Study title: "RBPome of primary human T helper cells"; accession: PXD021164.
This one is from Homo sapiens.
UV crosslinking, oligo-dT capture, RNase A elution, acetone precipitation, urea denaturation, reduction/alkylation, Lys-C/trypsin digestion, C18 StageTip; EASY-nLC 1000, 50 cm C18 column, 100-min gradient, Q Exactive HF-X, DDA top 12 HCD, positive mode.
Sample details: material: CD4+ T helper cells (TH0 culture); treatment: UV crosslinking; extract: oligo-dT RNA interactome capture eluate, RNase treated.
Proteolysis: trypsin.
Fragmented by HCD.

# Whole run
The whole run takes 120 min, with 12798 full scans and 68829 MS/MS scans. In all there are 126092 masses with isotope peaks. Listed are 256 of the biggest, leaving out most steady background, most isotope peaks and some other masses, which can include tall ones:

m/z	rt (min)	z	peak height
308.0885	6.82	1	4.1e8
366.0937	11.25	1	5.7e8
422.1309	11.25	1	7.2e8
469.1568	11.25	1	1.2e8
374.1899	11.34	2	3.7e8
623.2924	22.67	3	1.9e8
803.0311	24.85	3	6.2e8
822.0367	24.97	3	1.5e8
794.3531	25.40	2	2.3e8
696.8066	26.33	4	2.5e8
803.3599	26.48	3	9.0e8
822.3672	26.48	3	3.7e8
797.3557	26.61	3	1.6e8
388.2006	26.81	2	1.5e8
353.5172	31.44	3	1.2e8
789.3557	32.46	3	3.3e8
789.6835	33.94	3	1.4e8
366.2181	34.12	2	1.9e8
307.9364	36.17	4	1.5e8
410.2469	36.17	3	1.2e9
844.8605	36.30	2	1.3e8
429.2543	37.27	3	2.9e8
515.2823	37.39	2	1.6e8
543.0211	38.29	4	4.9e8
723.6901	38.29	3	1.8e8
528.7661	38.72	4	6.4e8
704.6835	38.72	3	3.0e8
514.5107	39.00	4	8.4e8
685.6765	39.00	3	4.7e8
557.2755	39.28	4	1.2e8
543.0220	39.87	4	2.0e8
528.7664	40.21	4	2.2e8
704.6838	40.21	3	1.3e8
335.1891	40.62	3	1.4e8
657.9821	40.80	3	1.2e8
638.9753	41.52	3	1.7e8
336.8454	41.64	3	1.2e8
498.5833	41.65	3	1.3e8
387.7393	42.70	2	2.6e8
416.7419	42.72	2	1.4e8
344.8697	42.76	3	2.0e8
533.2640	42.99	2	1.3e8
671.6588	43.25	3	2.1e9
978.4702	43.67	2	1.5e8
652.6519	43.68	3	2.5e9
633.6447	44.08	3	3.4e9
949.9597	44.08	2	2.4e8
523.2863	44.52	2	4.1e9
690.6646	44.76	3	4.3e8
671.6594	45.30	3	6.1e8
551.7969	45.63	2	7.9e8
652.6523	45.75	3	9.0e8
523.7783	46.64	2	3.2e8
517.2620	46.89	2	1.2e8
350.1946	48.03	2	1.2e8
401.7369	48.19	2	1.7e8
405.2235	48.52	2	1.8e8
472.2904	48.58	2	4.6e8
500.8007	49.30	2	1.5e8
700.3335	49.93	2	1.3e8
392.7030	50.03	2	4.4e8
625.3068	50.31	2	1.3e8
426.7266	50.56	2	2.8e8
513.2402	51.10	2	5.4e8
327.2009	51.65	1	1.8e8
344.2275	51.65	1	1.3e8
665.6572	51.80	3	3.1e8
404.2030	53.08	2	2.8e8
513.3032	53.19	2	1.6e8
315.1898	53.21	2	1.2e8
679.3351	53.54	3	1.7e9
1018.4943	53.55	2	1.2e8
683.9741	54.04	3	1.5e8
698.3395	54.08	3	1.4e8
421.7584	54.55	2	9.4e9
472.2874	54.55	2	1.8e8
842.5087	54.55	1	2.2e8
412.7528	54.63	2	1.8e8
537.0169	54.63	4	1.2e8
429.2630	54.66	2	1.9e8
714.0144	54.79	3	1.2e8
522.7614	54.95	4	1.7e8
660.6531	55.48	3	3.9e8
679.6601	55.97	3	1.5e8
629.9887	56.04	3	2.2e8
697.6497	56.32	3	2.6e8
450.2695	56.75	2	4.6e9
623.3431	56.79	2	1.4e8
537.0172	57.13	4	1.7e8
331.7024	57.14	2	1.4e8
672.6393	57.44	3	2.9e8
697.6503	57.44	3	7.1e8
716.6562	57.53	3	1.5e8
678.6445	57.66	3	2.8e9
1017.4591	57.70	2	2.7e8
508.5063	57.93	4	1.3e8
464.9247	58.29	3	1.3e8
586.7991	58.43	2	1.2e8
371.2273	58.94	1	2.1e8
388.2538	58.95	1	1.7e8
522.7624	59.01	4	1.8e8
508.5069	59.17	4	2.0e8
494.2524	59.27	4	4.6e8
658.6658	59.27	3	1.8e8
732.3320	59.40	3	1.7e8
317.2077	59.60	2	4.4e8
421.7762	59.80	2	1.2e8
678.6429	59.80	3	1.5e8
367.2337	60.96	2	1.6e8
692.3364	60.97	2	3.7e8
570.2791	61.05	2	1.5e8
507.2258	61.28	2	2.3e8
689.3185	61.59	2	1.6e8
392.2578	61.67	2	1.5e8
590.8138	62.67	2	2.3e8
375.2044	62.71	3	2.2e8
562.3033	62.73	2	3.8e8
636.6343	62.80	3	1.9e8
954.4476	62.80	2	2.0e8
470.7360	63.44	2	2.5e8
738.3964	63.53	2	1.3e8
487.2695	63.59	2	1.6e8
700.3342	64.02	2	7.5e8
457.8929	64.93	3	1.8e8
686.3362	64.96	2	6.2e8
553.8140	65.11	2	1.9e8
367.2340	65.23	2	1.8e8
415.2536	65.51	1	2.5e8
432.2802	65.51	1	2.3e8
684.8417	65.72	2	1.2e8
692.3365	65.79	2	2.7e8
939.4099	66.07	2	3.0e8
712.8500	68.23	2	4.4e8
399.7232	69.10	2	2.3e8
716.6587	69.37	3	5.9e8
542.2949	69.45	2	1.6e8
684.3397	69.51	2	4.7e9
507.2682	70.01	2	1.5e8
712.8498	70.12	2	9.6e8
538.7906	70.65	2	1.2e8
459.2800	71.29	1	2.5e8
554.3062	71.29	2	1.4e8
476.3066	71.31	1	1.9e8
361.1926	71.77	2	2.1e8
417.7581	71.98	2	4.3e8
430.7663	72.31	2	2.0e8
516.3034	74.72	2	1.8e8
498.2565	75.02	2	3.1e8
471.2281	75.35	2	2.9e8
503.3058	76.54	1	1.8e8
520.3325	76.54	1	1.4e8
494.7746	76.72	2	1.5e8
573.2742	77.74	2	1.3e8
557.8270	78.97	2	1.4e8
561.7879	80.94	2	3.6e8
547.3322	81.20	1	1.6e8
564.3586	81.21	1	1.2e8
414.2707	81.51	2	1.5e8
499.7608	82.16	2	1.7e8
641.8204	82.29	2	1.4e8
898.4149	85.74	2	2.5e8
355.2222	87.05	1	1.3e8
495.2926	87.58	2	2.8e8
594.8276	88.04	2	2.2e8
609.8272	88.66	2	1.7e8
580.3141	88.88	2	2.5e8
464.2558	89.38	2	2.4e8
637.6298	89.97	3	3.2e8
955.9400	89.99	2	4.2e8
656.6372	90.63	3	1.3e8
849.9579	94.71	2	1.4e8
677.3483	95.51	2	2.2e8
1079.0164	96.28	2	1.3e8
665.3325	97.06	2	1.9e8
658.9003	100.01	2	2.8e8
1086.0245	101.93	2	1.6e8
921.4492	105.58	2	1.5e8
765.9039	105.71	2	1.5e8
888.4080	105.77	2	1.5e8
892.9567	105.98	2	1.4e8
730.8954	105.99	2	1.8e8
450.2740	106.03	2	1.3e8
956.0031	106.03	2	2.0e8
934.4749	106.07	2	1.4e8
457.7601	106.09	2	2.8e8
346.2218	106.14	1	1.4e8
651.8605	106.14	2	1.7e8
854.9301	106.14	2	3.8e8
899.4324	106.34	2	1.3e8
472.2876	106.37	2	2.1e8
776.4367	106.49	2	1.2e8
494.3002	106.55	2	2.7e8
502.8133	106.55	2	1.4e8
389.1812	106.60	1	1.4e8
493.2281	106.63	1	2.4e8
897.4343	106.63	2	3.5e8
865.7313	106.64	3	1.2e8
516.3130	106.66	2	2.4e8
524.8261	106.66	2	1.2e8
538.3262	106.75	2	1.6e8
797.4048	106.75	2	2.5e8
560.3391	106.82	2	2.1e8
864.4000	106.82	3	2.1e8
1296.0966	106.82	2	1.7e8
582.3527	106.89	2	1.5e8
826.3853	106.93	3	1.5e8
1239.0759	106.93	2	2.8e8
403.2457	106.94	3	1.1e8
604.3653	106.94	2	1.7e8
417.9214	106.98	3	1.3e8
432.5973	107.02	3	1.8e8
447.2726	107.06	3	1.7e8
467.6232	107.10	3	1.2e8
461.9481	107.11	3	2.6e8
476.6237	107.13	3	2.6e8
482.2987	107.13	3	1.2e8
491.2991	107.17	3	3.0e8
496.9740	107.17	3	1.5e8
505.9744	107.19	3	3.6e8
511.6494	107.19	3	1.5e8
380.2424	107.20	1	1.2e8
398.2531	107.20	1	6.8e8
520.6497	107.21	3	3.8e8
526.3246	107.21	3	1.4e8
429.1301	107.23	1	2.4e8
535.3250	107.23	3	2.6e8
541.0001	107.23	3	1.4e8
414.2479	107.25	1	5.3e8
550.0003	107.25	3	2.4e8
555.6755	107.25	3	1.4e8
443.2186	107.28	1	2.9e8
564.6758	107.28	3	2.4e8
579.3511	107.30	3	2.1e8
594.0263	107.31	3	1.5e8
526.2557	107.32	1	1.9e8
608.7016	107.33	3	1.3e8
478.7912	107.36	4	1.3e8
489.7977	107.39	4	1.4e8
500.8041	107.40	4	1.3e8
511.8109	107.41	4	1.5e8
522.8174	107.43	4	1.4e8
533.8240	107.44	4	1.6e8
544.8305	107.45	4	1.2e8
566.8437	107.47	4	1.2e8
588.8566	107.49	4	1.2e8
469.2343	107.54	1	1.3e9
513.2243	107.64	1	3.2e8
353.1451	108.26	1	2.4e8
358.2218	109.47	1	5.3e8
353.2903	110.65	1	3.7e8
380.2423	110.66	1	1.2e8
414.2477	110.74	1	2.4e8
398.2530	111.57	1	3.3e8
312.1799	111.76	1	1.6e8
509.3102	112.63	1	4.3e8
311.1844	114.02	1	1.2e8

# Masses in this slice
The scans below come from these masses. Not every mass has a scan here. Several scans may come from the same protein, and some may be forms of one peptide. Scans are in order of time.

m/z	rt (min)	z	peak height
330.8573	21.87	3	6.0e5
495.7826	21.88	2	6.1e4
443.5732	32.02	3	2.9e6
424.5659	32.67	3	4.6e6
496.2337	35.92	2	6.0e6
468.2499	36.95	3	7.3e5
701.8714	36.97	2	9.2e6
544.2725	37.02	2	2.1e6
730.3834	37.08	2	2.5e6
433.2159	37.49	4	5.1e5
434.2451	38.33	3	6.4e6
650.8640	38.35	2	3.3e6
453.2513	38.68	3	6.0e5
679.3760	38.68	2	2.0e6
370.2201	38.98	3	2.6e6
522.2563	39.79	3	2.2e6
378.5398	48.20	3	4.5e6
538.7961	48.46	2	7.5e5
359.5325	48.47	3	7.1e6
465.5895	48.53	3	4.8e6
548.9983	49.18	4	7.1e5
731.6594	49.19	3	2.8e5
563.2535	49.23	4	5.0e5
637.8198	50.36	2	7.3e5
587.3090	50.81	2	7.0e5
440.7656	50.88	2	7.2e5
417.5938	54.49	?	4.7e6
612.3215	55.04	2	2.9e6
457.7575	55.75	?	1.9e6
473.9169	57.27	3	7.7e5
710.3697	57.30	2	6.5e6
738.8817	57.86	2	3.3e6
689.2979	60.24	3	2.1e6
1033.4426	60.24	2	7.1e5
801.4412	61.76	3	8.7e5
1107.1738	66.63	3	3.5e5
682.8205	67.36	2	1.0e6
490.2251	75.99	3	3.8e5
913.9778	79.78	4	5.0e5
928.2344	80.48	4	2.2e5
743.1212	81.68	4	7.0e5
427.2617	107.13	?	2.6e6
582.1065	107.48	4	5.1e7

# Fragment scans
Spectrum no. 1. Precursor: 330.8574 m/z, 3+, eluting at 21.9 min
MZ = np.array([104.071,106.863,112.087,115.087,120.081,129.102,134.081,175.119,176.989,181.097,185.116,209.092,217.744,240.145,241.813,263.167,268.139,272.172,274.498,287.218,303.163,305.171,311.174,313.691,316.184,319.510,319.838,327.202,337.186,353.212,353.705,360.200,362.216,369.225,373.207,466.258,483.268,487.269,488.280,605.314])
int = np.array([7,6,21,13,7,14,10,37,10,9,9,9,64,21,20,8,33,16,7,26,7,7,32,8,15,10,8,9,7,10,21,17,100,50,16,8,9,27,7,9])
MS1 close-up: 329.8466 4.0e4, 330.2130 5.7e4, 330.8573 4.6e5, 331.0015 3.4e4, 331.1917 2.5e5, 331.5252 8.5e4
Sequence: (-17.03)-QRPTRPPR
Est. probability: 99%
From: Protein PRRC2C (PRRC2C, Q9Y520)
Fragment ions:
- 112.09: imm R-NH3
- 175.12: y1
- 185.12: y3++
- 240.15: a2
- 241.81: y6+++
- 263.17: y4++
- 268.14: b2
- 272.17: y2
- 303.16: b5-NH3++
- 313.69: y5++
- 353.21: y6-H2O++
- 353.71: y6-NH3++
- 360.20: b6++
- 362.22: y6++
- 369.23: y3
- 605.31: b5-NH3

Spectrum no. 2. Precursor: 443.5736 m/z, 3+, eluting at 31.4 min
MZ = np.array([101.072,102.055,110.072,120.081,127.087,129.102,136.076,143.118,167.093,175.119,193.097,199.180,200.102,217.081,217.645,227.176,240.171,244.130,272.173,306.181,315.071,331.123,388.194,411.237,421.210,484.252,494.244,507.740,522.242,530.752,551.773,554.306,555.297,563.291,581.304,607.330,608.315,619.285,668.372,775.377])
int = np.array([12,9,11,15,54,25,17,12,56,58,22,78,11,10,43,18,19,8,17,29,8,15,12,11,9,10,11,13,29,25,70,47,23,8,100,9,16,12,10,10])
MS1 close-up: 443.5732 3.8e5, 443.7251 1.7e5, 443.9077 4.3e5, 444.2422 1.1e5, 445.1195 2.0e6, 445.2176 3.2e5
Sequence: LLAQQH(+57.02)PPPDR
Est. probability: 90%
From: Protein PRRC2C (PRRC2C, Q9Y520)
Fragment ions:
- 101.07: imm Q
- 110.07: imm H
- 175.12: y1
- 199.18: a2
- 200.10: int AQ
- 227.18: b2
- 388.19: y6++
- 484.25: y4
- 507.74: y8-NH3++
- 522.24: int AQQH(+57.02)
- 551.77: y9++
- 563.29: y5-H2O
- 581.30: y5
- 608.32: y10++
- 775.38: y6

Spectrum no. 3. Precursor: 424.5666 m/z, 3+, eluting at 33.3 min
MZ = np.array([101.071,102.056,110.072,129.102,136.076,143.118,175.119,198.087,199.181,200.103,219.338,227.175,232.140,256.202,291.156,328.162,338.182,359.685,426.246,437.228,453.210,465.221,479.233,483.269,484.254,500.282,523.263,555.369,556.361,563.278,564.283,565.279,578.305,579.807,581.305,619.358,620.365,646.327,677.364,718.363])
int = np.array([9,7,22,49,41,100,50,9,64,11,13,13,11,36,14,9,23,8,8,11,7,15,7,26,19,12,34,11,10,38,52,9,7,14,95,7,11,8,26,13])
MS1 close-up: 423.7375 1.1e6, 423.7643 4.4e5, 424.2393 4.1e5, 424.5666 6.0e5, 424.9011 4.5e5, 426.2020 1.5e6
Compared with scan 2, the neutral mass is about 57.02 Da lighter. Recurring here: that scan's b2, y1, y4 and y5. Shifted by that mass, divided by the ion's charge: scan 2's y6 to 718.36, y6++ to 359.69, y9++ to 523.26, y10++ to 579.81.
Sequence: LLAQQHPPPDR
Est. probability: 99%
From: Protein PRRC2C (PRRC2C, Q9Y520)
Fragment ions:
- 101.07: imm Q
- 110.07: imm H
- 175.12: y1
- 199.18: a2
- 200.10: int AQ
- 227.18: b2
- 291.16: y5++
- 328.16: int AQQ
- 359.69: y6++
- 465.22: int AQQH
- 479.23: y8-NH3++
- 483.27: b9-NH3++
- 484.25: y4
- 523.26: y9++
- 564.28: y5-NH3
- 579.81: y10++
- 581.31: y5
- 718.36: y6

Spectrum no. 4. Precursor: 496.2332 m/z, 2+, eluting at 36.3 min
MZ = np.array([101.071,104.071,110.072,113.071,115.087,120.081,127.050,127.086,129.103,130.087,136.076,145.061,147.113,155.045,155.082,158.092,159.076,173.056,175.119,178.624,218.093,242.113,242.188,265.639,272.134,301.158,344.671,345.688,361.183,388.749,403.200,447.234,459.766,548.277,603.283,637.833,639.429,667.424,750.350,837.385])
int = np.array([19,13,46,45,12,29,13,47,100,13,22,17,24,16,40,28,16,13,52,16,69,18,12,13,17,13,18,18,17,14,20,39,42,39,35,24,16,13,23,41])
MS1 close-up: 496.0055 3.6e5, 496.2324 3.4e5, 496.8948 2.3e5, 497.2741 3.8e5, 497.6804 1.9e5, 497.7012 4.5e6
Sequence: GPSFNQE(+57.02)R
Est. probability: 90%
From: Protein PRRC2C (PRRC2C, Q9Y520)
Fragment ions:
- 101.07: imm Q
- 120.08: imm F
- 127.09: a2
- 155.08: b2
- 158.09: y1-NH3
- 175.12: y1
- 242.11: b3
- 361.18: y2
- 603.28: y4
- 750.35: y5
- 837.39: y6

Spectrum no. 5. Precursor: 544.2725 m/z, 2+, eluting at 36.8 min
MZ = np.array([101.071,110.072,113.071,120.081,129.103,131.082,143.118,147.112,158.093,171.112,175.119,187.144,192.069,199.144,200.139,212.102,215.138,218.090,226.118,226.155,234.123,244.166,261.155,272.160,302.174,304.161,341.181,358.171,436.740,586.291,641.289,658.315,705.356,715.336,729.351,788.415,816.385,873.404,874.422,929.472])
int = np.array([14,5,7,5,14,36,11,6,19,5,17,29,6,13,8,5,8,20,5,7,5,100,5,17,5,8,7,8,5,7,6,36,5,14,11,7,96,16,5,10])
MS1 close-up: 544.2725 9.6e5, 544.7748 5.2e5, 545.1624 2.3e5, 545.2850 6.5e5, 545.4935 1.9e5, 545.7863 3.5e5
Sequence: (+57.02)-TLSAPQEER
Est. probability: 65%
From: Protein PRRC2C (PRRC2C, Q9Y520), if the peptide is right
Fragment ions:
- 101.07: imm Q
- 131.08: a1
- 158.09: y1-NH3
- 175.12: y1
- 226.12: int PQ
- 244.17: a2
- 272.16: b2
- 304.16: y2
- 341.18: b3-H2O
- 641.29: y5-NH3
- 658.32: y5
- 729.35: y6
- 816.39: y7
- 929.47: y8

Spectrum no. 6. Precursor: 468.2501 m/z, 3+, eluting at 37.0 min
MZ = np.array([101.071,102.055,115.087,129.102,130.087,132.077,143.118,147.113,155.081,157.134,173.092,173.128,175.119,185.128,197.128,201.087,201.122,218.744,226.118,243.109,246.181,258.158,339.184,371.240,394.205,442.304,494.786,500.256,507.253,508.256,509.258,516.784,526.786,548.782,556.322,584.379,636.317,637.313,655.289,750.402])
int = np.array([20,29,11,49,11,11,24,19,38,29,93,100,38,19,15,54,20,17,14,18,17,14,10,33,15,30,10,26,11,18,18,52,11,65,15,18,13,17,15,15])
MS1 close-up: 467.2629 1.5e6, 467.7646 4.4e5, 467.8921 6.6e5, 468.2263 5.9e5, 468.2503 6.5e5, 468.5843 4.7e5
Sequence: TVNQQTM(+15.99)AAPVVK
Est. probability: 99%
From: Protein PRRC2C (PRRC2C, Q9Y520)
Fragment ions:
- 101.07: imm Q
- 129.10: y1-H2O
- 130.09: y1-NH3
- 147.11: y1
- 173.13: y3++
- 201.12: b2
- 246.18: y2
- 442.30: y4
- 584.38: y6

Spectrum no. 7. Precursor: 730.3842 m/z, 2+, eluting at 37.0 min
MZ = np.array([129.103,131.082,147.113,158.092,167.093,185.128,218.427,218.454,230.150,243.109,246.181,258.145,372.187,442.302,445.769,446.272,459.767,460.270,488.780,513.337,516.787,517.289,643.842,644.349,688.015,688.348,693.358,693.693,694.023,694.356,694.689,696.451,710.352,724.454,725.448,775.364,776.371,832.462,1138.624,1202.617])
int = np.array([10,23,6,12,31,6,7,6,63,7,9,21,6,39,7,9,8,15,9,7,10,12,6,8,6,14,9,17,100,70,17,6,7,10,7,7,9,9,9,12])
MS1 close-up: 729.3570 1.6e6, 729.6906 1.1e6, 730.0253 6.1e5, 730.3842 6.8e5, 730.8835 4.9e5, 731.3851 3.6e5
Against scan 6, the neutral mass is about 57.03 Da heavier. Recurring here: that scan's y1, y2 and y4. Moved by the same mass: scan 6's b2 to 258.15.
Sequence: (+57.02)-TVNQQTM(+15.99)AAPVVK
Est. probability: 65%
From: Protein PRRC2C (PRRC2C, Q9Y520), if the peptide is right
Fragment ions:
- 129.10: y1-H2O
- 131.08: a1
- 147.11: y1
- 230.15: a2
- 246.18: y2
- 258.15: b2
- 372.19: b3
- 442.30: y4
- 513.34: y5
- 832.46: y8
- 1138.62: y11-CH4SO
- 1202.62: y11

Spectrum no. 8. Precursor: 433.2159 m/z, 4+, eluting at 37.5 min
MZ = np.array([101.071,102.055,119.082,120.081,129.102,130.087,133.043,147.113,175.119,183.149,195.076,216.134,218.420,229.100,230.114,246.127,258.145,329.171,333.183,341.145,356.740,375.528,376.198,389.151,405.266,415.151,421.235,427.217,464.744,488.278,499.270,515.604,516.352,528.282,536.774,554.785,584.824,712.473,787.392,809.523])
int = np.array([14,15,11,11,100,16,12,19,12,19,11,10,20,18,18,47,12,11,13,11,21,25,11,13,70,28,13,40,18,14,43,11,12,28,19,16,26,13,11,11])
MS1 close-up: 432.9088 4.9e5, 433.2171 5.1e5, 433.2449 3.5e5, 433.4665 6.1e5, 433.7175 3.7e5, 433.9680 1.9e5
Sequence: C(+57.02)IDSKEPIERPEEK
Est. probability: 90%
From: Protein PRRC2C (PRRC2C, Q9Y520)
Fragment ions:
- 102.06: imm E
- 129.10: y1-H2O
- 130.09: y1-NH3
- 133.04: a1
- 147.11: y1
- 246.13: a2
- 258.15: y2-H2O
- 333.18: y8+++
- 376.20: y9+++
- 389.15: b3
- 499.27: y8++
- 554.79: y9-H2O++
- 787.39: y6

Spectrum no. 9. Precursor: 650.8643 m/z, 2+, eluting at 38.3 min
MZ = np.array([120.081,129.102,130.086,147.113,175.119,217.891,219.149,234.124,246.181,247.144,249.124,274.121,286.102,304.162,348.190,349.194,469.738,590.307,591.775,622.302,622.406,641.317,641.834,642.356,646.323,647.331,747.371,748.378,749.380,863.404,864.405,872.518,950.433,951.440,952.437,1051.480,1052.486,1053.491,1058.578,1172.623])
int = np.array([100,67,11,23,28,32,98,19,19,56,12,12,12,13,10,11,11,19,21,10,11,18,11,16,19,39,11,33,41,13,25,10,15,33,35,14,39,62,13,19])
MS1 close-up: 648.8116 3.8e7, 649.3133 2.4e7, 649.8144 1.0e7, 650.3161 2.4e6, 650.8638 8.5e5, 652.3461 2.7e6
Sequence: KNADLNAQTVVK
Est. probability: 90%
From: Protein PRRC2C (PRRC2C, Q9Y520)
Fragment ions:
- 129.10: y1-H2O
- 130.09: y1-NH3
- 147.11: y1
- 246.18: y2
- 469.74: b9-H2O++
- 642.36: prec-NH3++
- 872.52: y8
- 1058.58: y10
- 1172.62: y11

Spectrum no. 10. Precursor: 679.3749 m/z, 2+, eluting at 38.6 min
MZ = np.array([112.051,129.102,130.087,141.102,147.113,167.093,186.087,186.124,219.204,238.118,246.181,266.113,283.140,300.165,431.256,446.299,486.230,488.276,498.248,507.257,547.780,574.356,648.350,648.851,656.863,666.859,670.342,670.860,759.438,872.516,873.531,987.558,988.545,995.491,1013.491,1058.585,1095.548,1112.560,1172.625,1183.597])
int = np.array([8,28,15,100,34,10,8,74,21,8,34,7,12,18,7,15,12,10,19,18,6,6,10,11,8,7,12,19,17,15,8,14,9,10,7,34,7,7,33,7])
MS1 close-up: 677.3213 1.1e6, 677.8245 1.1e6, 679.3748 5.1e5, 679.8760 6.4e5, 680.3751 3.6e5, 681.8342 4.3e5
Against scan 9, this peptide measures about 57.02 Da heavier. The peaks in common include that scan's y1, y2, y8, y10 and y11.
Sequence: (+57.02)-KNADLNAQTVVK
Est. probability: 85%
From: Protein PRRC2C (PRRC2C, Q9Y520)
Fragment ions:
- 129.10: y1-H2O
- 130.09: y1-NH3
- 147.11: y1
- 186.09: int NA
- 186.12: b1
- 246.18: y2
- 283.14: b2-NH3
- 300.17: b2
- 446.30: y4
- 486.23: b4
- 498.25: b9-H2O++
- 507.26: b9++
- 547.78: b10-H2O++
- 574.36: y5
- 670.86: prec-NH3++
- 759.44: y7
- 872.52: y8
- 987.56: y9
- 995.49: b9-H2O
- 1013.49: b9
- 1058.59: y10
- 1095.55: b10-NH3
- 1112.56: b10
- 1172.63: y11

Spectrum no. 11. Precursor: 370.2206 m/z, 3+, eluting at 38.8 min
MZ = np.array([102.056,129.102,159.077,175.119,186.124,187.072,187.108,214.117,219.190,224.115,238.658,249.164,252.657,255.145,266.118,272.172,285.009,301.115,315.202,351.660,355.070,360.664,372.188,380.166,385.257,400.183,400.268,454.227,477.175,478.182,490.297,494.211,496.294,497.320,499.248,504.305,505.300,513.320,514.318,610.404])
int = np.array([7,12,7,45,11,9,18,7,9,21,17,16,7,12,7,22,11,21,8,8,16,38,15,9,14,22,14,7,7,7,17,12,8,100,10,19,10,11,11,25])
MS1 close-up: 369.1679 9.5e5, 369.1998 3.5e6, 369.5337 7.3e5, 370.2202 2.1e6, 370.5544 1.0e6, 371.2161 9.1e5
Sequence: VGENVLPPKR
Est. probability: 99%
From: Protein PRRC2C (PRRC2C, Q9Y520)
Fragment ions:
- 102.06: imm E
- 129.10: a2
- 159.08: int GE-CO
- 175.12: y1
- 186.12: int NV-CO
- 187.07: int GE
- 214.12: int NV
- 249.16: y4++
- 301.12: int GEN
- 372.19: a4
- 400.18: b4
- 400.27: y3
- 497.32: y4
- 499.25: b5
- 610.40: y5

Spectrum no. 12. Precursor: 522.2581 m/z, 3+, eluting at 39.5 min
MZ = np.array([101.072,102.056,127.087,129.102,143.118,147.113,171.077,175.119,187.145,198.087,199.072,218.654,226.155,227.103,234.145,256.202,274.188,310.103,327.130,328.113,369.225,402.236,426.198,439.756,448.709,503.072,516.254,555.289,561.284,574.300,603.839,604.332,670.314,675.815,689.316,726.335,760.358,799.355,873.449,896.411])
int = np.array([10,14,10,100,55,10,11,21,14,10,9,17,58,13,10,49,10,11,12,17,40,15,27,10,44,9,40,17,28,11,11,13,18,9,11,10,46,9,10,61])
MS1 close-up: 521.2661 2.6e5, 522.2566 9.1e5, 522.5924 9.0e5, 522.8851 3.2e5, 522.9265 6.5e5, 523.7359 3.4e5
Sequence: QSEVPKPEDGEPPR
Est. probability: 99%
From: Protein PRRC2C (PRRC2C, Q9Y520)
Fragment ions:
- 101.07: a1
- 102.06: imm E
- 175.12: y1
- 198.09: b2-H2O
- 199.07: b2-NH3
- 226.16: int PK
- 227.10: int PE
- 327.13: b3-H2O
- 328.11: b3-NH3
- 369.23: y3
- 426.20: b4-H2O
- 448.71: y8++
- 516.25: prec-H2O+++
- 555.29: y5
- 561.28: y10++
- 670.31: y6
- 799.36: y7
- 896.41: y8

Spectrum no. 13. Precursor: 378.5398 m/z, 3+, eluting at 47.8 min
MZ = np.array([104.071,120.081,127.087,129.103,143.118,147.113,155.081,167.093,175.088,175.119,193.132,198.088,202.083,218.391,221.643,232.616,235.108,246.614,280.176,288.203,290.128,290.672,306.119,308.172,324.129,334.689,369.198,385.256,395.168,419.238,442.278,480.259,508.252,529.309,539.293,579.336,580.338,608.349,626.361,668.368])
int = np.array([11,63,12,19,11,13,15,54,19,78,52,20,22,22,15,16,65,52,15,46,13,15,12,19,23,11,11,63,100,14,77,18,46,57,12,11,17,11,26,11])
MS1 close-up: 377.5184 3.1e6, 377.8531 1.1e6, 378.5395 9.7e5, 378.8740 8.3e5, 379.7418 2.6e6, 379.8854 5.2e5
Sequence: (+57.02)-AEHIPSGPLR
Est. probability: 45%
Other candidates: AEH(+57.02)IPSGPLR (20%); AE(+57.02)HIPSGPLR (5%)
These differ only in where the modification sits.
From: Protein PRRC2C (PRRC2C, Q9Y520), if the peptide is right
Fragment ions (best match):
- 127.09: int GP-CO
- 155.08: int GP
- 175.12: y1
- 193.13: y3++
- 198.09: b3++
- 221.64: y4++
- 288.20: y2
- 385.26: y3
- 395.17: b3
- 442.28: y4
- 480.26: a4
- 508.25: b4
- 529.31: y5
- 608.35: y6-H2O
- 626.36: y6

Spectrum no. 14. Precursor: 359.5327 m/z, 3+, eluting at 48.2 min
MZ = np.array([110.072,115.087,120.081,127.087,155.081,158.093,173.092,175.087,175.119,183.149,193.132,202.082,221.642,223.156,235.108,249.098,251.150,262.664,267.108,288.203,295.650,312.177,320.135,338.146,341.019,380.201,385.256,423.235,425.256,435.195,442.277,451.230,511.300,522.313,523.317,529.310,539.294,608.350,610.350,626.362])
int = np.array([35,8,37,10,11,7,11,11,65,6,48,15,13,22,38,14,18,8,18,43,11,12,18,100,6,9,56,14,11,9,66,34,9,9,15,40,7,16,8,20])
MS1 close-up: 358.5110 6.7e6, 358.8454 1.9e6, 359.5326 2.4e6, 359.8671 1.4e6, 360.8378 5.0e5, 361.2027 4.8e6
Sequence: AEHIPSGPLR
Est. probability: 99%
From: Protein PRRC2C (PRRC2C, Q9Y520)
Fragment ions:
- 110.07: imm H
- 127.09: int GP-CO
- 155.08: int GP
- 158.09: y1-NH3
- 173.09: a2
- 175.12: y1
- 193.13: y3++
- 221.64: y4++
- 223.16: int HI-CO
- 249.10: int EH-H2O
- 251.15: int HI
- 267.11: int EH
- 288.20: y2
- 320.14: b3-H2O
- 338.15: b3
- 385.26: y3
- 423.24: a4
- 442.28: y4
- 451.23: b4
- 511.30: y5-H2O
- 529.31: y5
- 608.35: y6-H2O
- 626.36: y6

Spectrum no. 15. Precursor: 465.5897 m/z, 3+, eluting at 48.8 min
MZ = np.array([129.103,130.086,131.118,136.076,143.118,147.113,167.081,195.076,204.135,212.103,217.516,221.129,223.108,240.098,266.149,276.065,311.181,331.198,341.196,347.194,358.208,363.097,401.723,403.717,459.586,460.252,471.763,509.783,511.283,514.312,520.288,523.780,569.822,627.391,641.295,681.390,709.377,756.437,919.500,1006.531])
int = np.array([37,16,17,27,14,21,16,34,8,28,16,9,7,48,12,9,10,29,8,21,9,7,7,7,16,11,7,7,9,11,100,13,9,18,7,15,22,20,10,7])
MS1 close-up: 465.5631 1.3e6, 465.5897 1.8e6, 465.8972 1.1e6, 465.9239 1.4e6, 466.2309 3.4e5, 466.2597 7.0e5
Sequence: (+57.02)-QAVPGRPGPFPSK
Est. probability: 35%
From: Protein PRRC2C (PRRC2C, Q9Y520), if the peptide is right
Fragment ions:
- 129.10: y1-H2O
- 130.09: y1-NH3
- 147.11: y1
- 240.10: b2-NH3
- 311.18: int PGR
- 331.20: y3
- 347.19: y10+++
- 401.72: b8-H2O++
- 459.59: prec-H2O+++
- 460.25: y4-H2O
- 471.76: y9++
- 511.28: y10-H2O++
- 520.29: y10++
- 523.78: b10-H2O++
- 569.82: y11++

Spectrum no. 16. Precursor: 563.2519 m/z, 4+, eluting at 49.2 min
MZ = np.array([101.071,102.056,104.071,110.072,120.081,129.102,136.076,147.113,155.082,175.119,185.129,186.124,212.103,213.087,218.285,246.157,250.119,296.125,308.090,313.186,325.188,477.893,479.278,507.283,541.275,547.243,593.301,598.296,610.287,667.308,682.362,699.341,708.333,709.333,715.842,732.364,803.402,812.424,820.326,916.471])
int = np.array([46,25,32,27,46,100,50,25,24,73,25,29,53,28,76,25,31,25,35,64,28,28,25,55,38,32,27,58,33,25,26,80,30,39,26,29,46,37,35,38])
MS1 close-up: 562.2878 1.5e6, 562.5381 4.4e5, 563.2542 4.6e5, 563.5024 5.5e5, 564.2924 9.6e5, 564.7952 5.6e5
Sequence: RDQM(+15.99)EGSPNSSESFEH(+57.02)IAR
Est. probability: 25%
Other candidates: RDQM(+15.99)EGSPNSSESFE(+57.02)HIAR (10%)
These differ only in where the modification sits.
From: Protein PRRC2C (PRRC2C, Q9Y520), if the peptide is right
Fragment ions (best match):
- 101.07: imm Q
- 102.06: imm E
- 110.07: imm H
- 120.08: imm F
- 175.12: y1
- 246.16: y2
- 610.29: y10++
- 667.31: y11++
- 682.36: y5
- 715.84: y12++
- 820.33: b7
- 916.47: y7

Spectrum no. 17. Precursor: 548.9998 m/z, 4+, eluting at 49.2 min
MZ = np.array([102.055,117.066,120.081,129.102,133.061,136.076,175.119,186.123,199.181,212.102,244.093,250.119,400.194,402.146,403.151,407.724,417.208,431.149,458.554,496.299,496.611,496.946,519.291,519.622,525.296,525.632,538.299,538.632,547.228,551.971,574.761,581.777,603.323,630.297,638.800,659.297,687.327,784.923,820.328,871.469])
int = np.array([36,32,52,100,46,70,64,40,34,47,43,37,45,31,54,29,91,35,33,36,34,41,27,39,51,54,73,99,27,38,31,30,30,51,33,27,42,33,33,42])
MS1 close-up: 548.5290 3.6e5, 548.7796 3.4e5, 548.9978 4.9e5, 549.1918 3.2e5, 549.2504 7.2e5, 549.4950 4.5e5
Sequence: RDQM(+15.99)EGSPNSSESFEHIAR
Est. probability: 90%
From: Protein PRRC2C (PRRC2C, Q9Y520)
Fragment ions:
- 102.06: imm E
- 120.08: imm F
- 175.12: y1
- 400.19: b3
- 458.55: y12+++
- 496.30: y4
- 547.23: b4
- 581.78: y10++
- 638.80: y11++
- 687.33: y12++
- 820.33: b7

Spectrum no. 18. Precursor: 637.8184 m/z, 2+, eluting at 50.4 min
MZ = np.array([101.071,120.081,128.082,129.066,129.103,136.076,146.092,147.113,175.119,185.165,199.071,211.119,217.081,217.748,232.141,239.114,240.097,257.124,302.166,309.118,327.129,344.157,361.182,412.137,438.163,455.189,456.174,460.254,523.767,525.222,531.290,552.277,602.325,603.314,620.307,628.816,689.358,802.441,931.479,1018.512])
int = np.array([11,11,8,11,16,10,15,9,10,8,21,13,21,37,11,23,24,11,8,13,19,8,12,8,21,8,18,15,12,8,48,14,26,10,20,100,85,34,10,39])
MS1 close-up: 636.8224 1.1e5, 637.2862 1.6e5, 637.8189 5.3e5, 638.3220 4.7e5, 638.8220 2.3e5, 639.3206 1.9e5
Sequence: QQSEISAAVE(+57.02)R
Est. probability: 75%
From: Protein PRRC2C (PRRC2C, Q9Y520), if the peptide is right
Fragment ions:
- 101.07: a1
- 175.12: y1
- 199.07: int SE-H2O
- 217.08: int SE
- 239.11: b2-H2O
- 240.10: b2-NH3
- 257.12: b2
- 327.13: b3-NH3
- 344.16: b3
- 361.18: y2
- 455.19: b4-H2O
- 456.17: b4-NH3
- 460.25: y3
- 531.29: y4
- 602.33: y5
- 628.82: prec-H2O++
- 689.36: y6
- 802.44: y7
- 931.48: y8
- 1018.51: y9

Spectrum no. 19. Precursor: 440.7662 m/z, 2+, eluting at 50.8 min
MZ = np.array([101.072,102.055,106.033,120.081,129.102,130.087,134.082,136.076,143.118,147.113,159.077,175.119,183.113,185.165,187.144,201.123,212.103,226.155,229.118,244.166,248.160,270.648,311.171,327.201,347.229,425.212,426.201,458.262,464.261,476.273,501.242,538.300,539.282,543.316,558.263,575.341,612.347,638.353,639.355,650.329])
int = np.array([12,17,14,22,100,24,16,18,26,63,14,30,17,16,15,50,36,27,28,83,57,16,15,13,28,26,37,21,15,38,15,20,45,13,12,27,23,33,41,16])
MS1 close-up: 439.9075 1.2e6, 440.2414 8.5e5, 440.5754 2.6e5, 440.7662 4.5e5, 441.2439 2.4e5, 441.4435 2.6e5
Sequence: PNVNIVPK
Est. probability: 99%
From: Protein PRRC2C (PRRC2C, Q9Y520)
Fragment ions:
- 129.10: y1-H2O
- 130.09: y1-NH3
- 147.11: y1
- 212.10: b2
- 226.16: y2-H2O
- 244.17: y2
- 311.17: b3
- 327.20: int VNI
- 425.21: b4
- 538.30: b5

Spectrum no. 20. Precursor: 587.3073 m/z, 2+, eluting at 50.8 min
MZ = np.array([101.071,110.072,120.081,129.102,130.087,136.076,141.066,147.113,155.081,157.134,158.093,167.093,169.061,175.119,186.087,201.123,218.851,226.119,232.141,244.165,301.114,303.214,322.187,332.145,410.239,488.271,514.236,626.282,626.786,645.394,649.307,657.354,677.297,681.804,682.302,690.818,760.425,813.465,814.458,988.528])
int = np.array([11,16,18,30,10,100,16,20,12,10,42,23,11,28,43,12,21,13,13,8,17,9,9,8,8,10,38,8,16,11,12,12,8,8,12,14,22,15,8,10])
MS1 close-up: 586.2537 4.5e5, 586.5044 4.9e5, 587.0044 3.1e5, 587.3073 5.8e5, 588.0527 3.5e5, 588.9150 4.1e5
Sequence: NADLN(+0.98)AQTVVK
Est. probability: 98%
From: Protein PRRC2C (PRRC2C, Q9Y520)
Fragment ions:
- 101.07: imm Q
- 129.10: y1-H2O
- 130.09: y1-NH3
- 147.11: y1
- 158.09: a2
- 169.06: b2-NH3
- 186.09: b2
- 301.11: b3
- 645.39: y6
- 760.43: y7
- 988.53: y9

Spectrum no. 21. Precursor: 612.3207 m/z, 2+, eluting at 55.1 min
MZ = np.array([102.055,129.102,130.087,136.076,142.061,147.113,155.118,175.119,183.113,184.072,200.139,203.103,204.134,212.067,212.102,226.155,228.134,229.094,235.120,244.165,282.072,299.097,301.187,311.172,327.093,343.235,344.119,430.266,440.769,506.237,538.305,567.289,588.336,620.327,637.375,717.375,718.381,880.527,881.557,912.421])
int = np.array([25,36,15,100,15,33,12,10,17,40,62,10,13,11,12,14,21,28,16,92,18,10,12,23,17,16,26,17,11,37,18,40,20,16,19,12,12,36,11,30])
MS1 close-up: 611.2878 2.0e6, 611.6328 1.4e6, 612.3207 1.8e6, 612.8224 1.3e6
Sequence: (+57.02)-GNDPNVNIVPK
Est. probability: 60%
From: Protein PRRC2C (PRRC2C, Q9Y520), if the peptide is right
Fragment ions:
- 129.10: y1-H2O
- 130.09: y1-NH3
- 147.11: y1
- 212.07: b2-NH3
- 226.16: y2-H2O
- 229.09: b2
- 244.17: y2
- 311.17: int PNV
- 327.09: b3-NH3
- 343.24: y3
- 344.12: b3
- 440.77: y8++
- 880.53: y8

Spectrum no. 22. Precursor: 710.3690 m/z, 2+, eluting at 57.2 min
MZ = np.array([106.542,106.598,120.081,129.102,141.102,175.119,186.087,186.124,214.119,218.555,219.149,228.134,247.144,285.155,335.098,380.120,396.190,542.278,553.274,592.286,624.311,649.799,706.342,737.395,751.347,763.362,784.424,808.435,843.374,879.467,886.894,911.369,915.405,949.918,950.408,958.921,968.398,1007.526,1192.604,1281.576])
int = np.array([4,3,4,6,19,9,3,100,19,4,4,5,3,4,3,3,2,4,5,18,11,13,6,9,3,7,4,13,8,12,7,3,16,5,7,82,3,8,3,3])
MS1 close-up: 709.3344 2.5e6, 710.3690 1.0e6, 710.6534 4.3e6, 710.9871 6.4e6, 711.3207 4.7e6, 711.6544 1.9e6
Sequence: LNGQQAALASQYR
Est. probability: 99%
From: Protein PRRC2C (PRRC2C, Q9Y520)
Fragment ions:
- 175.12: y1
- 228.13: b2
- 285.16: b3
- 396.19: b4-NH3
- 553.27: y4
- 624.31: y5
- 737.40: y6
- 808.44: y7
- 879.47: y8
- 1007.53: y9
- 1192.60: y11

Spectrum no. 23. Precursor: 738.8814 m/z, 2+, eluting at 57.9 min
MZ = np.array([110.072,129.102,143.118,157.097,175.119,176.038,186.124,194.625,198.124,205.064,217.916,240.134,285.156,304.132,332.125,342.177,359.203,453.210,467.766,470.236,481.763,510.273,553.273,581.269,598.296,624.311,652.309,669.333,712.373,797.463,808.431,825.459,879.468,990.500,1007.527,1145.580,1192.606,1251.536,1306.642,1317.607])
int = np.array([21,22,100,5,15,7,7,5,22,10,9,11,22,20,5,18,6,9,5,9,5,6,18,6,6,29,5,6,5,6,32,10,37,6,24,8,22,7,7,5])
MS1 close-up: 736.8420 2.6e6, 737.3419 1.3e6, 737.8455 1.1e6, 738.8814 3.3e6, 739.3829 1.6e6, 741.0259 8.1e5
Against scan 22, this peptide measures about 57.02 Da heavier. Shared peaks include scan 22's y1, y4, y5, y7, y8, y9 and y11. Moved by the same mass: scan 22's b2 to 285.16, b3 to 342.18.
Sequence: (+57.02)-LNGQQAALASQYR
Est. probability: 75%
From: Protein PRRC2C (PRRC2C, Q9Y520), if the peptide is right
Fragment ions:
- 143.12: a1
- 175.12: y1
- 285.16: b2
- 342.18: b3
- 453.21: b4-NH3
- 470.24: b4
- 553.27: y4
- 581.27: b5-NH3
- 598.30: b5
- 624.31: y5
- 652.31: b6-NH3
- 669.33: b6
- 808.43: y7
- 879.47: y8
- 990.50: y9-NH3
- 1007.53: y9
- 1192.61: y11
- 1306.64: y12

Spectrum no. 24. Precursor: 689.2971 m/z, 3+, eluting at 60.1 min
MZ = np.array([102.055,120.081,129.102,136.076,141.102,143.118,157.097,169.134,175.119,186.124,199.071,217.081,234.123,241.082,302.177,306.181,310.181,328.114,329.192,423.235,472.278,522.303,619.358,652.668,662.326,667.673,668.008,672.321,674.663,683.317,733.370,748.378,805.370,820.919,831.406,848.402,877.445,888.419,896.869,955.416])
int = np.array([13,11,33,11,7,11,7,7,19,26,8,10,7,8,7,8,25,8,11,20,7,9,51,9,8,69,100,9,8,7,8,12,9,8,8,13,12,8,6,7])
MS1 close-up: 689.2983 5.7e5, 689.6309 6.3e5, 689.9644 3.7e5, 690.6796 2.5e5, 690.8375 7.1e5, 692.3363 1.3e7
Sequence: (-17.03)-QESENSC(+57.02)NKEEEPVFTR
Est. probability: 99%
From: Protein PRRC2C (PRRC2C, Q9Y520)
Fragment ions:
- 102.06: imm E
- 120.08: imm F
- 175.12: y1
- 241.08: b2
- 310.18: y5++
- 328.11: b3
- 423.24: y3
- 522.30: y4
- 619.36: y5
- 805.37: y13++
- 877.45: y7

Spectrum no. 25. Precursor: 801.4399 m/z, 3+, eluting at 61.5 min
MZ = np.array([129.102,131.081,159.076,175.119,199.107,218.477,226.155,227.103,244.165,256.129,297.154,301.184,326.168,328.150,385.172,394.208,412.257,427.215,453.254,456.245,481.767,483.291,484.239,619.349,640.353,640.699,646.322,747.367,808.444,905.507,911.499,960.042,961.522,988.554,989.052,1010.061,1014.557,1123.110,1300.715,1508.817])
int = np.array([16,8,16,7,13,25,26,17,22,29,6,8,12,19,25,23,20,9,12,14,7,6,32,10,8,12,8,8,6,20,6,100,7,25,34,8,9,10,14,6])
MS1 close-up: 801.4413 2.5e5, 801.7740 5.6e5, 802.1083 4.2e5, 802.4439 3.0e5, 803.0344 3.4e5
Sequence: (+57.02)-TPEVPPAQPKPGVAAPPEVAPAPK
Est. probability: 35%
From: Protein PRRC2C (PRRC2C, Q9Y520), if the peptide is right
Fragment ions:
- 129.10: y1-H2O
- 131.08: a1
- 159.08: b1
- 199.11: int PE-CO
- 226.16: y2-H2O
- 227.10: int PE
- 244.17: y2
- 256.13: b2
- 297.15: int PAQ
- 326.17: int PEV
- 385.17: b3
- 394.21: int PPAQ
- 412.26: y4
- 453.25: y9++
- 456.25: a4
- 483.29: y5
- 484.24: b4
- 808.44: y8
- 905.51: y9
- 911.50: y19++
- 960.04: y20++
- 1300.72: y14

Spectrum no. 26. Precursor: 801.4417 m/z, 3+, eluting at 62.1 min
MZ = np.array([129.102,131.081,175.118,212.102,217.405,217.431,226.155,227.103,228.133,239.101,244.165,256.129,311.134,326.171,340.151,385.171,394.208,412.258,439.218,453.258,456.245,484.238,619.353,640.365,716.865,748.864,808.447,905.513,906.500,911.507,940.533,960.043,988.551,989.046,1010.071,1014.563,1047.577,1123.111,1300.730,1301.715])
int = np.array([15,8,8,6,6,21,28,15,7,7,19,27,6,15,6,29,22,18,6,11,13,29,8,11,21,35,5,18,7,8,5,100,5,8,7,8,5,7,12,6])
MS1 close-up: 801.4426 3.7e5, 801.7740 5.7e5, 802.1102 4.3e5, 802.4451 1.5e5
Sequence: (+57.02)-TPEVPPAQPKPGVAAPPEVAPAPK
Est. probability: 35%
From: Protein PRRC2C (PRRC2C, Q9Y520), if the peptide is right
Fragment ions:
- 129.10: y1-H2O
- 131.08: a1
- 226.16: y2-H2O
- 227.10: int PE
- 228.13: a2
- 244.17: y2
- 256.13: b2
- 326.17: int PEV
- 385.17: b3
- 394.21: int PPAQ
- 412.26: y4
- 453.26: y9++
- 456.25: a4
- 484.24: b4
- 619.35: int PPAQPK
- 808.45: y8
- 905.51: y9
- 911.51: y19++
- 960.04: y20++
- 1047.58: y11
- 1300.73: y14

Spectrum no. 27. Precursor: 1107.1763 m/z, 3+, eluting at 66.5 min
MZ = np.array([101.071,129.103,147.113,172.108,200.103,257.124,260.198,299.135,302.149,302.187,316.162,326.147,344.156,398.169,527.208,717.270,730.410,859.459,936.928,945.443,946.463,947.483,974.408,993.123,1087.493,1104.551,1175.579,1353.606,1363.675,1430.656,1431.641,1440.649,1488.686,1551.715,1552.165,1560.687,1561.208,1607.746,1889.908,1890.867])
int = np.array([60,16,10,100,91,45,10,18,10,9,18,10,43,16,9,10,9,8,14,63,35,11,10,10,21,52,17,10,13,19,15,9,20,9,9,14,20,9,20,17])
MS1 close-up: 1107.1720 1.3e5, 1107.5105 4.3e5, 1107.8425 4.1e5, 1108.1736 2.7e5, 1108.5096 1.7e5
Sequence: (+57.02)-AAGSPSSSDQDEKLPGQDESTAGTSEQNDILK
Est. probability: 40%
From: Protein PRRC2C (PRRC2C, Q9Y520), if the peptide is right
Fragment ions:
- 101.07: a1
- 129.10: y1-H2O
- 147.11: y1
- 172.11: a2
- 200.10: b2
- 257.12: b3
- 260.20: y2
- 316.16: a4
- 326.15: b4-H2O
- 344.16: b4
- 398.17: int PGQD
- 527.21: int PGQDE
- 730.41: y6
- 859.46: y7
- 936.93: y18-NH3++
- 945.44: y18++
- 1104.55: y10
- 1175.58: y11
- 1363.68: y13
- 1430.66: b14
- 1431.64: y27-NH3++
- 1488.69: y28++
- 1551.72: y30-H2O++
- 1607.75: y15

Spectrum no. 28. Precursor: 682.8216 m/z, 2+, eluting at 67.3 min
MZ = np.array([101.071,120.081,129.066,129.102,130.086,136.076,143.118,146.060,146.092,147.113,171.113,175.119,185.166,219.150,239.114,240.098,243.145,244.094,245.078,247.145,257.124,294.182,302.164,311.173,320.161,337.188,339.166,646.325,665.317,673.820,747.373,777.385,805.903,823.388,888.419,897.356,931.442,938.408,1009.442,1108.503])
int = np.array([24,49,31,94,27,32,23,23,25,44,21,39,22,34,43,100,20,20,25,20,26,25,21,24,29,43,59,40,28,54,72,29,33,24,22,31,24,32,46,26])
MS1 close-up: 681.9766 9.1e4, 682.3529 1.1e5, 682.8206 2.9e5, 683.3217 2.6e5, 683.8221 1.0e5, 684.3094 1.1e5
Sequence: QQVADEDEIW(+3.99)K
Est. probability: 90%
From: Protein PRRC2C (PRRC2C, Q9Y520)
Fragment ions:
- 101.07: a1
- 129.10: y1-H2O
- 130.09: y1-NH3
- 143.12: int VA-CO
- 147.11: y1
- 171.11: int VA
- 239.11: b2-H2O
- 240.10: b2-NH3
- 245.08: int DE
- 257.12: b2
- 320.16: y2-NH3
- 337.19: y2
- 339.17: b3-NH3
- 673.82: prec-H2O++
- 823.39: y6
- 897.36: b8-H2O
- 938.41: y7
- 1009.44: y8
- 1108.50: y9

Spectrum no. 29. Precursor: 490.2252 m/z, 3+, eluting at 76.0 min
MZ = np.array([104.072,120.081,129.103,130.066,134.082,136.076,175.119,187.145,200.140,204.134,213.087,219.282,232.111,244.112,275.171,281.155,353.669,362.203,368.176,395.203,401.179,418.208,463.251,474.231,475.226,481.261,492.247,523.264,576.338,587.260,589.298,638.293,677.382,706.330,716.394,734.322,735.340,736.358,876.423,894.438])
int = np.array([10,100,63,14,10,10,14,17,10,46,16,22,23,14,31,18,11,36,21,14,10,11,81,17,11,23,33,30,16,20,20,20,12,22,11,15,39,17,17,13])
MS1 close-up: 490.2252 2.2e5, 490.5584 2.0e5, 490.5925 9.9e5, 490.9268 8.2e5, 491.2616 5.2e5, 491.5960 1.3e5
Sequence: ERDWFPDQGYR
Est. probability: 99%
From: Protein PRRC2C (PRRC2C, Q9Y520)
Fragment ions:
- 120.08: imm F
- 136.08: imm Y
- 175.12: y1
- 368.18: y6++
- 395.20: y3
- 401.18: b3
- 523.26: y4
- 587.26: b4
- 638.29: y5
- 706.33: a5
- 734.32: b5
- 735.34: y6

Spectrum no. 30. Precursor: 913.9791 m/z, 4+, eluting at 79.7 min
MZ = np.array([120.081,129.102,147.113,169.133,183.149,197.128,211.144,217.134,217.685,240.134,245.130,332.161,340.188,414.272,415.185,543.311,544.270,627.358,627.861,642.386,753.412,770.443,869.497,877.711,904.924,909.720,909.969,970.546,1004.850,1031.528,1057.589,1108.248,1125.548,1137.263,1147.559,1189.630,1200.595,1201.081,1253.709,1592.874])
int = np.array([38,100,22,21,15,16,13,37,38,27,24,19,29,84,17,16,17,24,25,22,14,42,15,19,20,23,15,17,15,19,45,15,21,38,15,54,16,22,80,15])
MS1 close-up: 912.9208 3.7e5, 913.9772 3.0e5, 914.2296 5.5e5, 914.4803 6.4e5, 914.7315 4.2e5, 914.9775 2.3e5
Sequence: FPSTETATLAQKPSQDTEKPLEPVSTVQVEPAVK
Est. probability: 90%
From: Protein PRRC2C (PRRC2C, Q9Y520)
Fragment ions:
- 120.08: imm F
- 129.10: y1-H2O
- 147.11: y1
- 169.13: int PV-CO
- 183.15: int PL-CO
- 197.13: int PV
- 211.14: int PL
- 217.13: a2
- 245.13: b2
- 332.16: b3
- 340.19: int PLE
- 414.27: y4
- 415.19: int PSTE
- 543.31: y5
- 627.36: y12++
- 627.86: y12++ 13C
- 642.39: y6
- 753.41: y7-NH3
- 770.44: y7
- 869.50: y8
- 909.72: prec-NH3++++
- 909.97: prec-NH3++++ 13C
- 970.55: y9
- 1057.59: y10
- 1147.56: b11
- 1189.63: y22++
- 1200.60: b22++
- 1253.71: y12
- 1592.87: y15

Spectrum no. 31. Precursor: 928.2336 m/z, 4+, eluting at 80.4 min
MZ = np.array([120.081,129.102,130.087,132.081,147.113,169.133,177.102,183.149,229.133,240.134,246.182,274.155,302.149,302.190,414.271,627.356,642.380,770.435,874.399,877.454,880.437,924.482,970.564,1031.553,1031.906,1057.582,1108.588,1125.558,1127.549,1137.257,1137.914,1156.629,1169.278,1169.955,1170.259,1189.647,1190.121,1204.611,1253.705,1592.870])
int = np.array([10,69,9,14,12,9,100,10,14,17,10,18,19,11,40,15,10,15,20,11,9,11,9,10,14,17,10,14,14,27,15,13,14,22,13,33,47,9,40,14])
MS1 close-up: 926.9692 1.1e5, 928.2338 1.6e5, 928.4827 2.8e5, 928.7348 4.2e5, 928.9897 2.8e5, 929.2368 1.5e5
Sequence: (+57.02)-FPSTETATLAQKPSQDTEKPLEPVSTVQVEPAVK
Est. probability: 30%
From: Protein PRRC2C (PRRC2C, Q9Y520), if the peptide is right
Fragment ions:
- 120.08: imm F
- 129.10: y1-H2O
- 130.09: y1-NH3
- 147.11: y1
- 177.10: a1
- 246.18: y2
- 274.16: a2
- 302.15: b2
- 414.27: y4
- 627.36: y12++
- 642.38: y6
- 770.44: y7
- 874.40: b8-H2O
- 880.44: b16++
- 970.56: y9
- 1057.58: y10
- 1169.28: y33+++
- 1189.65: y22++
- 1253.71: y12
- 1592.87: y15

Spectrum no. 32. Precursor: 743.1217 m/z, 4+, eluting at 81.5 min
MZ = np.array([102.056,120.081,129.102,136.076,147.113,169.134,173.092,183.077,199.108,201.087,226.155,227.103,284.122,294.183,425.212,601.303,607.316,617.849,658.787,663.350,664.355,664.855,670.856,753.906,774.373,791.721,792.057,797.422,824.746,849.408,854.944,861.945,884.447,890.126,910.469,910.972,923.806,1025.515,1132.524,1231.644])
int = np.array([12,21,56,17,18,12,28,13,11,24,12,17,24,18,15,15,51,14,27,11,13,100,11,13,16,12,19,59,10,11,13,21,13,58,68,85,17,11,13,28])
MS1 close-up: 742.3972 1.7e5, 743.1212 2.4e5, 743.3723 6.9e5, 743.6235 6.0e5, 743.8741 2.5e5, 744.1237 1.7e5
Sequence: EATPVVH(+57.02)ETEPESGSQPRPAVLSGYFK
Est. probability: 50%
Other candidates: EATPVVHE(+57.02)TEPESGSQPRPAVLSGYFK (15%)
These differ only in where the modification sits.
From: Protein PRRC2C (PRRC2C, Q9Y520), if the peptide is right
Fragment ions (best match):
- 102.06: a1
- 120.08: imm F
- 129.10: y1-H2O
- 136.08: imm Y
- 147.11: y1
- 173.09: a2
- 183.08: b2-H2O
- 199.11: int TP
- 201.09: b2
- 227.10: int EP
- 284.12: b3-H2O
- 294.18: y2
- 601.30: y5
- 607.32: y17+++
- 617.85: y11++
- 753.91: y14++
- 791.72: y21+++
- 792.06: y21+++ 13C
- 797.42: y15++
- 824.75: y22+++
- 861.95: y16++
- 890.13: y24+++
- 910.47: y17++
- 910.97: y17++ 13C
- 923.81: y25+++
- 1025.52: y19++
- 1132.52: b10-H2O

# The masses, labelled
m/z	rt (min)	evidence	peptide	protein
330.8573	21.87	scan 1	(-17.03)-QRPTRPPR	PRRC2C
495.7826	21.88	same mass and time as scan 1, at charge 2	(-17.03)-QRPTRPPR	PRRC2C
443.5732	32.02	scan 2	LLAQQH(+57.02)PPPDR	PRRC2C
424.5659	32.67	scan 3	LLAQQHPPPDR	PRRC2C
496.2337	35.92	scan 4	GPSFNQE(+57.02)R	PRRC2C
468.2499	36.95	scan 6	TVNQQTM(+15.99)AAPVVK	PRRC2C
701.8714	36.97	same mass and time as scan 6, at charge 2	TVNQQTM(+15.99)AAPVVK	PRRC2C
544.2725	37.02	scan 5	(+57.02)-TLSAPQEER (uncertain)	PRRC2C, if the peptide is right
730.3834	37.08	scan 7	(+57.02)-TVNQQTM(+15.99)AAPVVK (uncertain)	PRRC2C, if the peptide is right
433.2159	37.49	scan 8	C(+57.02)IDSKEPIERPEEK	PRRC2C
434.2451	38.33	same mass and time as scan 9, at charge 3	KNADLNAQTVVK	PRRC2C
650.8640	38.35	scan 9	KNADLNAQTVVK	PRRC2C
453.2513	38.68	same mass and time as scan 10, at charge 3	(+57.02)-KNADLNAQTVVK	PRRC2C
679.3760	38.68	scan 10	(+57.02)-KNADLNAQTVVK	PRRC2C
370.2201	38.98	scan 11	VGENVLPPKR	PRRC2C
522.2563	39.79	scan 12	QSEVPKPEDGEPPR	PRRC2C
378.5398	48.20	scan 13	(+57.02)-AEHIPSGPLR (only a guess)	PRRC2C, if the peptide is right
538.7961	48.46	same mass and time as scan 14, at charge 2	AEHIPSGPLR	PRRC2C
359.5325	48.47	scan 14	AEHIPSGPLR	PRRC2C
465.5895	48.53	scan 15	(+57.02)-QAVPGRPGPFPSK (only a guess)	PRRC2C, if the peptide is right
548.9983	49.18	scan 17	RDQM(+15.99)EGSPNSSESFEHIAR	PRRC2C
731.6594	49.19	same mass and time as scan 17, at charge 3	RDQM(+15.99)EGSPNSSESFEHIAR	PRRC2C
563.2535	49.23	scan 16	RDQM(+15.99)EGSPNSSESFEH(+57.02)IAR (only a guess)	PRRC2C, if the peptide is right
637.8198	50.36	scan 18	QQSEISAAVE(+57.02)R (uncertain)	PRRC2C, if the peptide is right
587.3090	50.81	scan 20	NADLN(+0.98)AQTVVK	PRRC2C
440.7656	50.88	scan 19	PNVNIVPK	PRRC2C
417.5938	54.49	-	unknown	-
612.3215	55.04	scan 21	(+57.02)-GNDPNVNIVPK (uncertain)	PRRC2C, if the peptide is right
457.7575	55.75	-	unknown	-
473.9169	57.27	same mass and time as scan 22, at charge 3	LNGQQAALASQYR	PRRC2C
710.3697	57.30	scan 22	LNGQQAALASQYR	PRRC2C
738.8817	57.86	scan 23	(+57.02)-LNGQQAALASQYR (uncertain)	PRRC2C, if the peptide is right
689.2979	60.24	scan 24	(-17.03)-QESENSC(+57.02)NKEEEPVFTR	PRRC2C
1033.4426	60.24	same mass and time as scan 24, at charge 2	(-17.03)-QESENSC(+57.02)NKEEEPVFTR	PRRC2C
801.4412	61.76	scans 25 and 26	(+57.02)-TPEVPPAQPKPGVAAPPEVAPAPK (only a guess)	PRRC2C, if the peptide is right
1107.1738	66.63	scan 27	(+57.02)-AAGSPSSSDQDEKLPGQDESTAGTSEQNDILK (only a guess)	PRRC2C, if the peptide is right
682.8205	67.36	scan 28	QQVADEDEIW(+3.99)K	PRRC2C
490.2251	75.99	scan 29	ERDWFPDQGYR	PRRC2C
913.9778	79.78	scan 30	FPSTETATLAQKPSQDTEKPLEPVSTVQVEPAVK	PRRC2C
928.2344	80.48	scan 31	(+57.02)-FPSTETATLAQKPSQDTEKPLEPVSTVQVEPAVK (only a guess)	PRRC2C, if the peptide is right
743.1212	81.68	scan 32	EATPVVH(+57.02)ETEPESGSQPRPAVLSGYFK (uncertain)	PRRC2C, if the peptide is right
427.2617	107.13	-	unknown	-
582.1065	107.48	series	likely an ethoxylated polymer, one of a series 44.026 Da apart in neutral mass	-

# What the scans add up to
- Scans 1, 2, 3, 4, 6, 8, 9, 10, 11, 12, 14, 17, 19, 20, 22, 24, 28, 29 and 30: 17 peptides of Protein PRRC2C (PRRC2C, Q9Y520). These scans cover residues 72-79, 230-242, 393-400, 412-422, 436-446, 614-630, 773-791, 953-966, 1087-1133, 1176-1186, 1228-1237, 1379-1392, 1423-1430 and 1515-1536 of its 2896 residues. Scans 5, 7, 13, 15, 16, 18, 21, 23, 25, 26, 27, 31 and 32 may belong here too.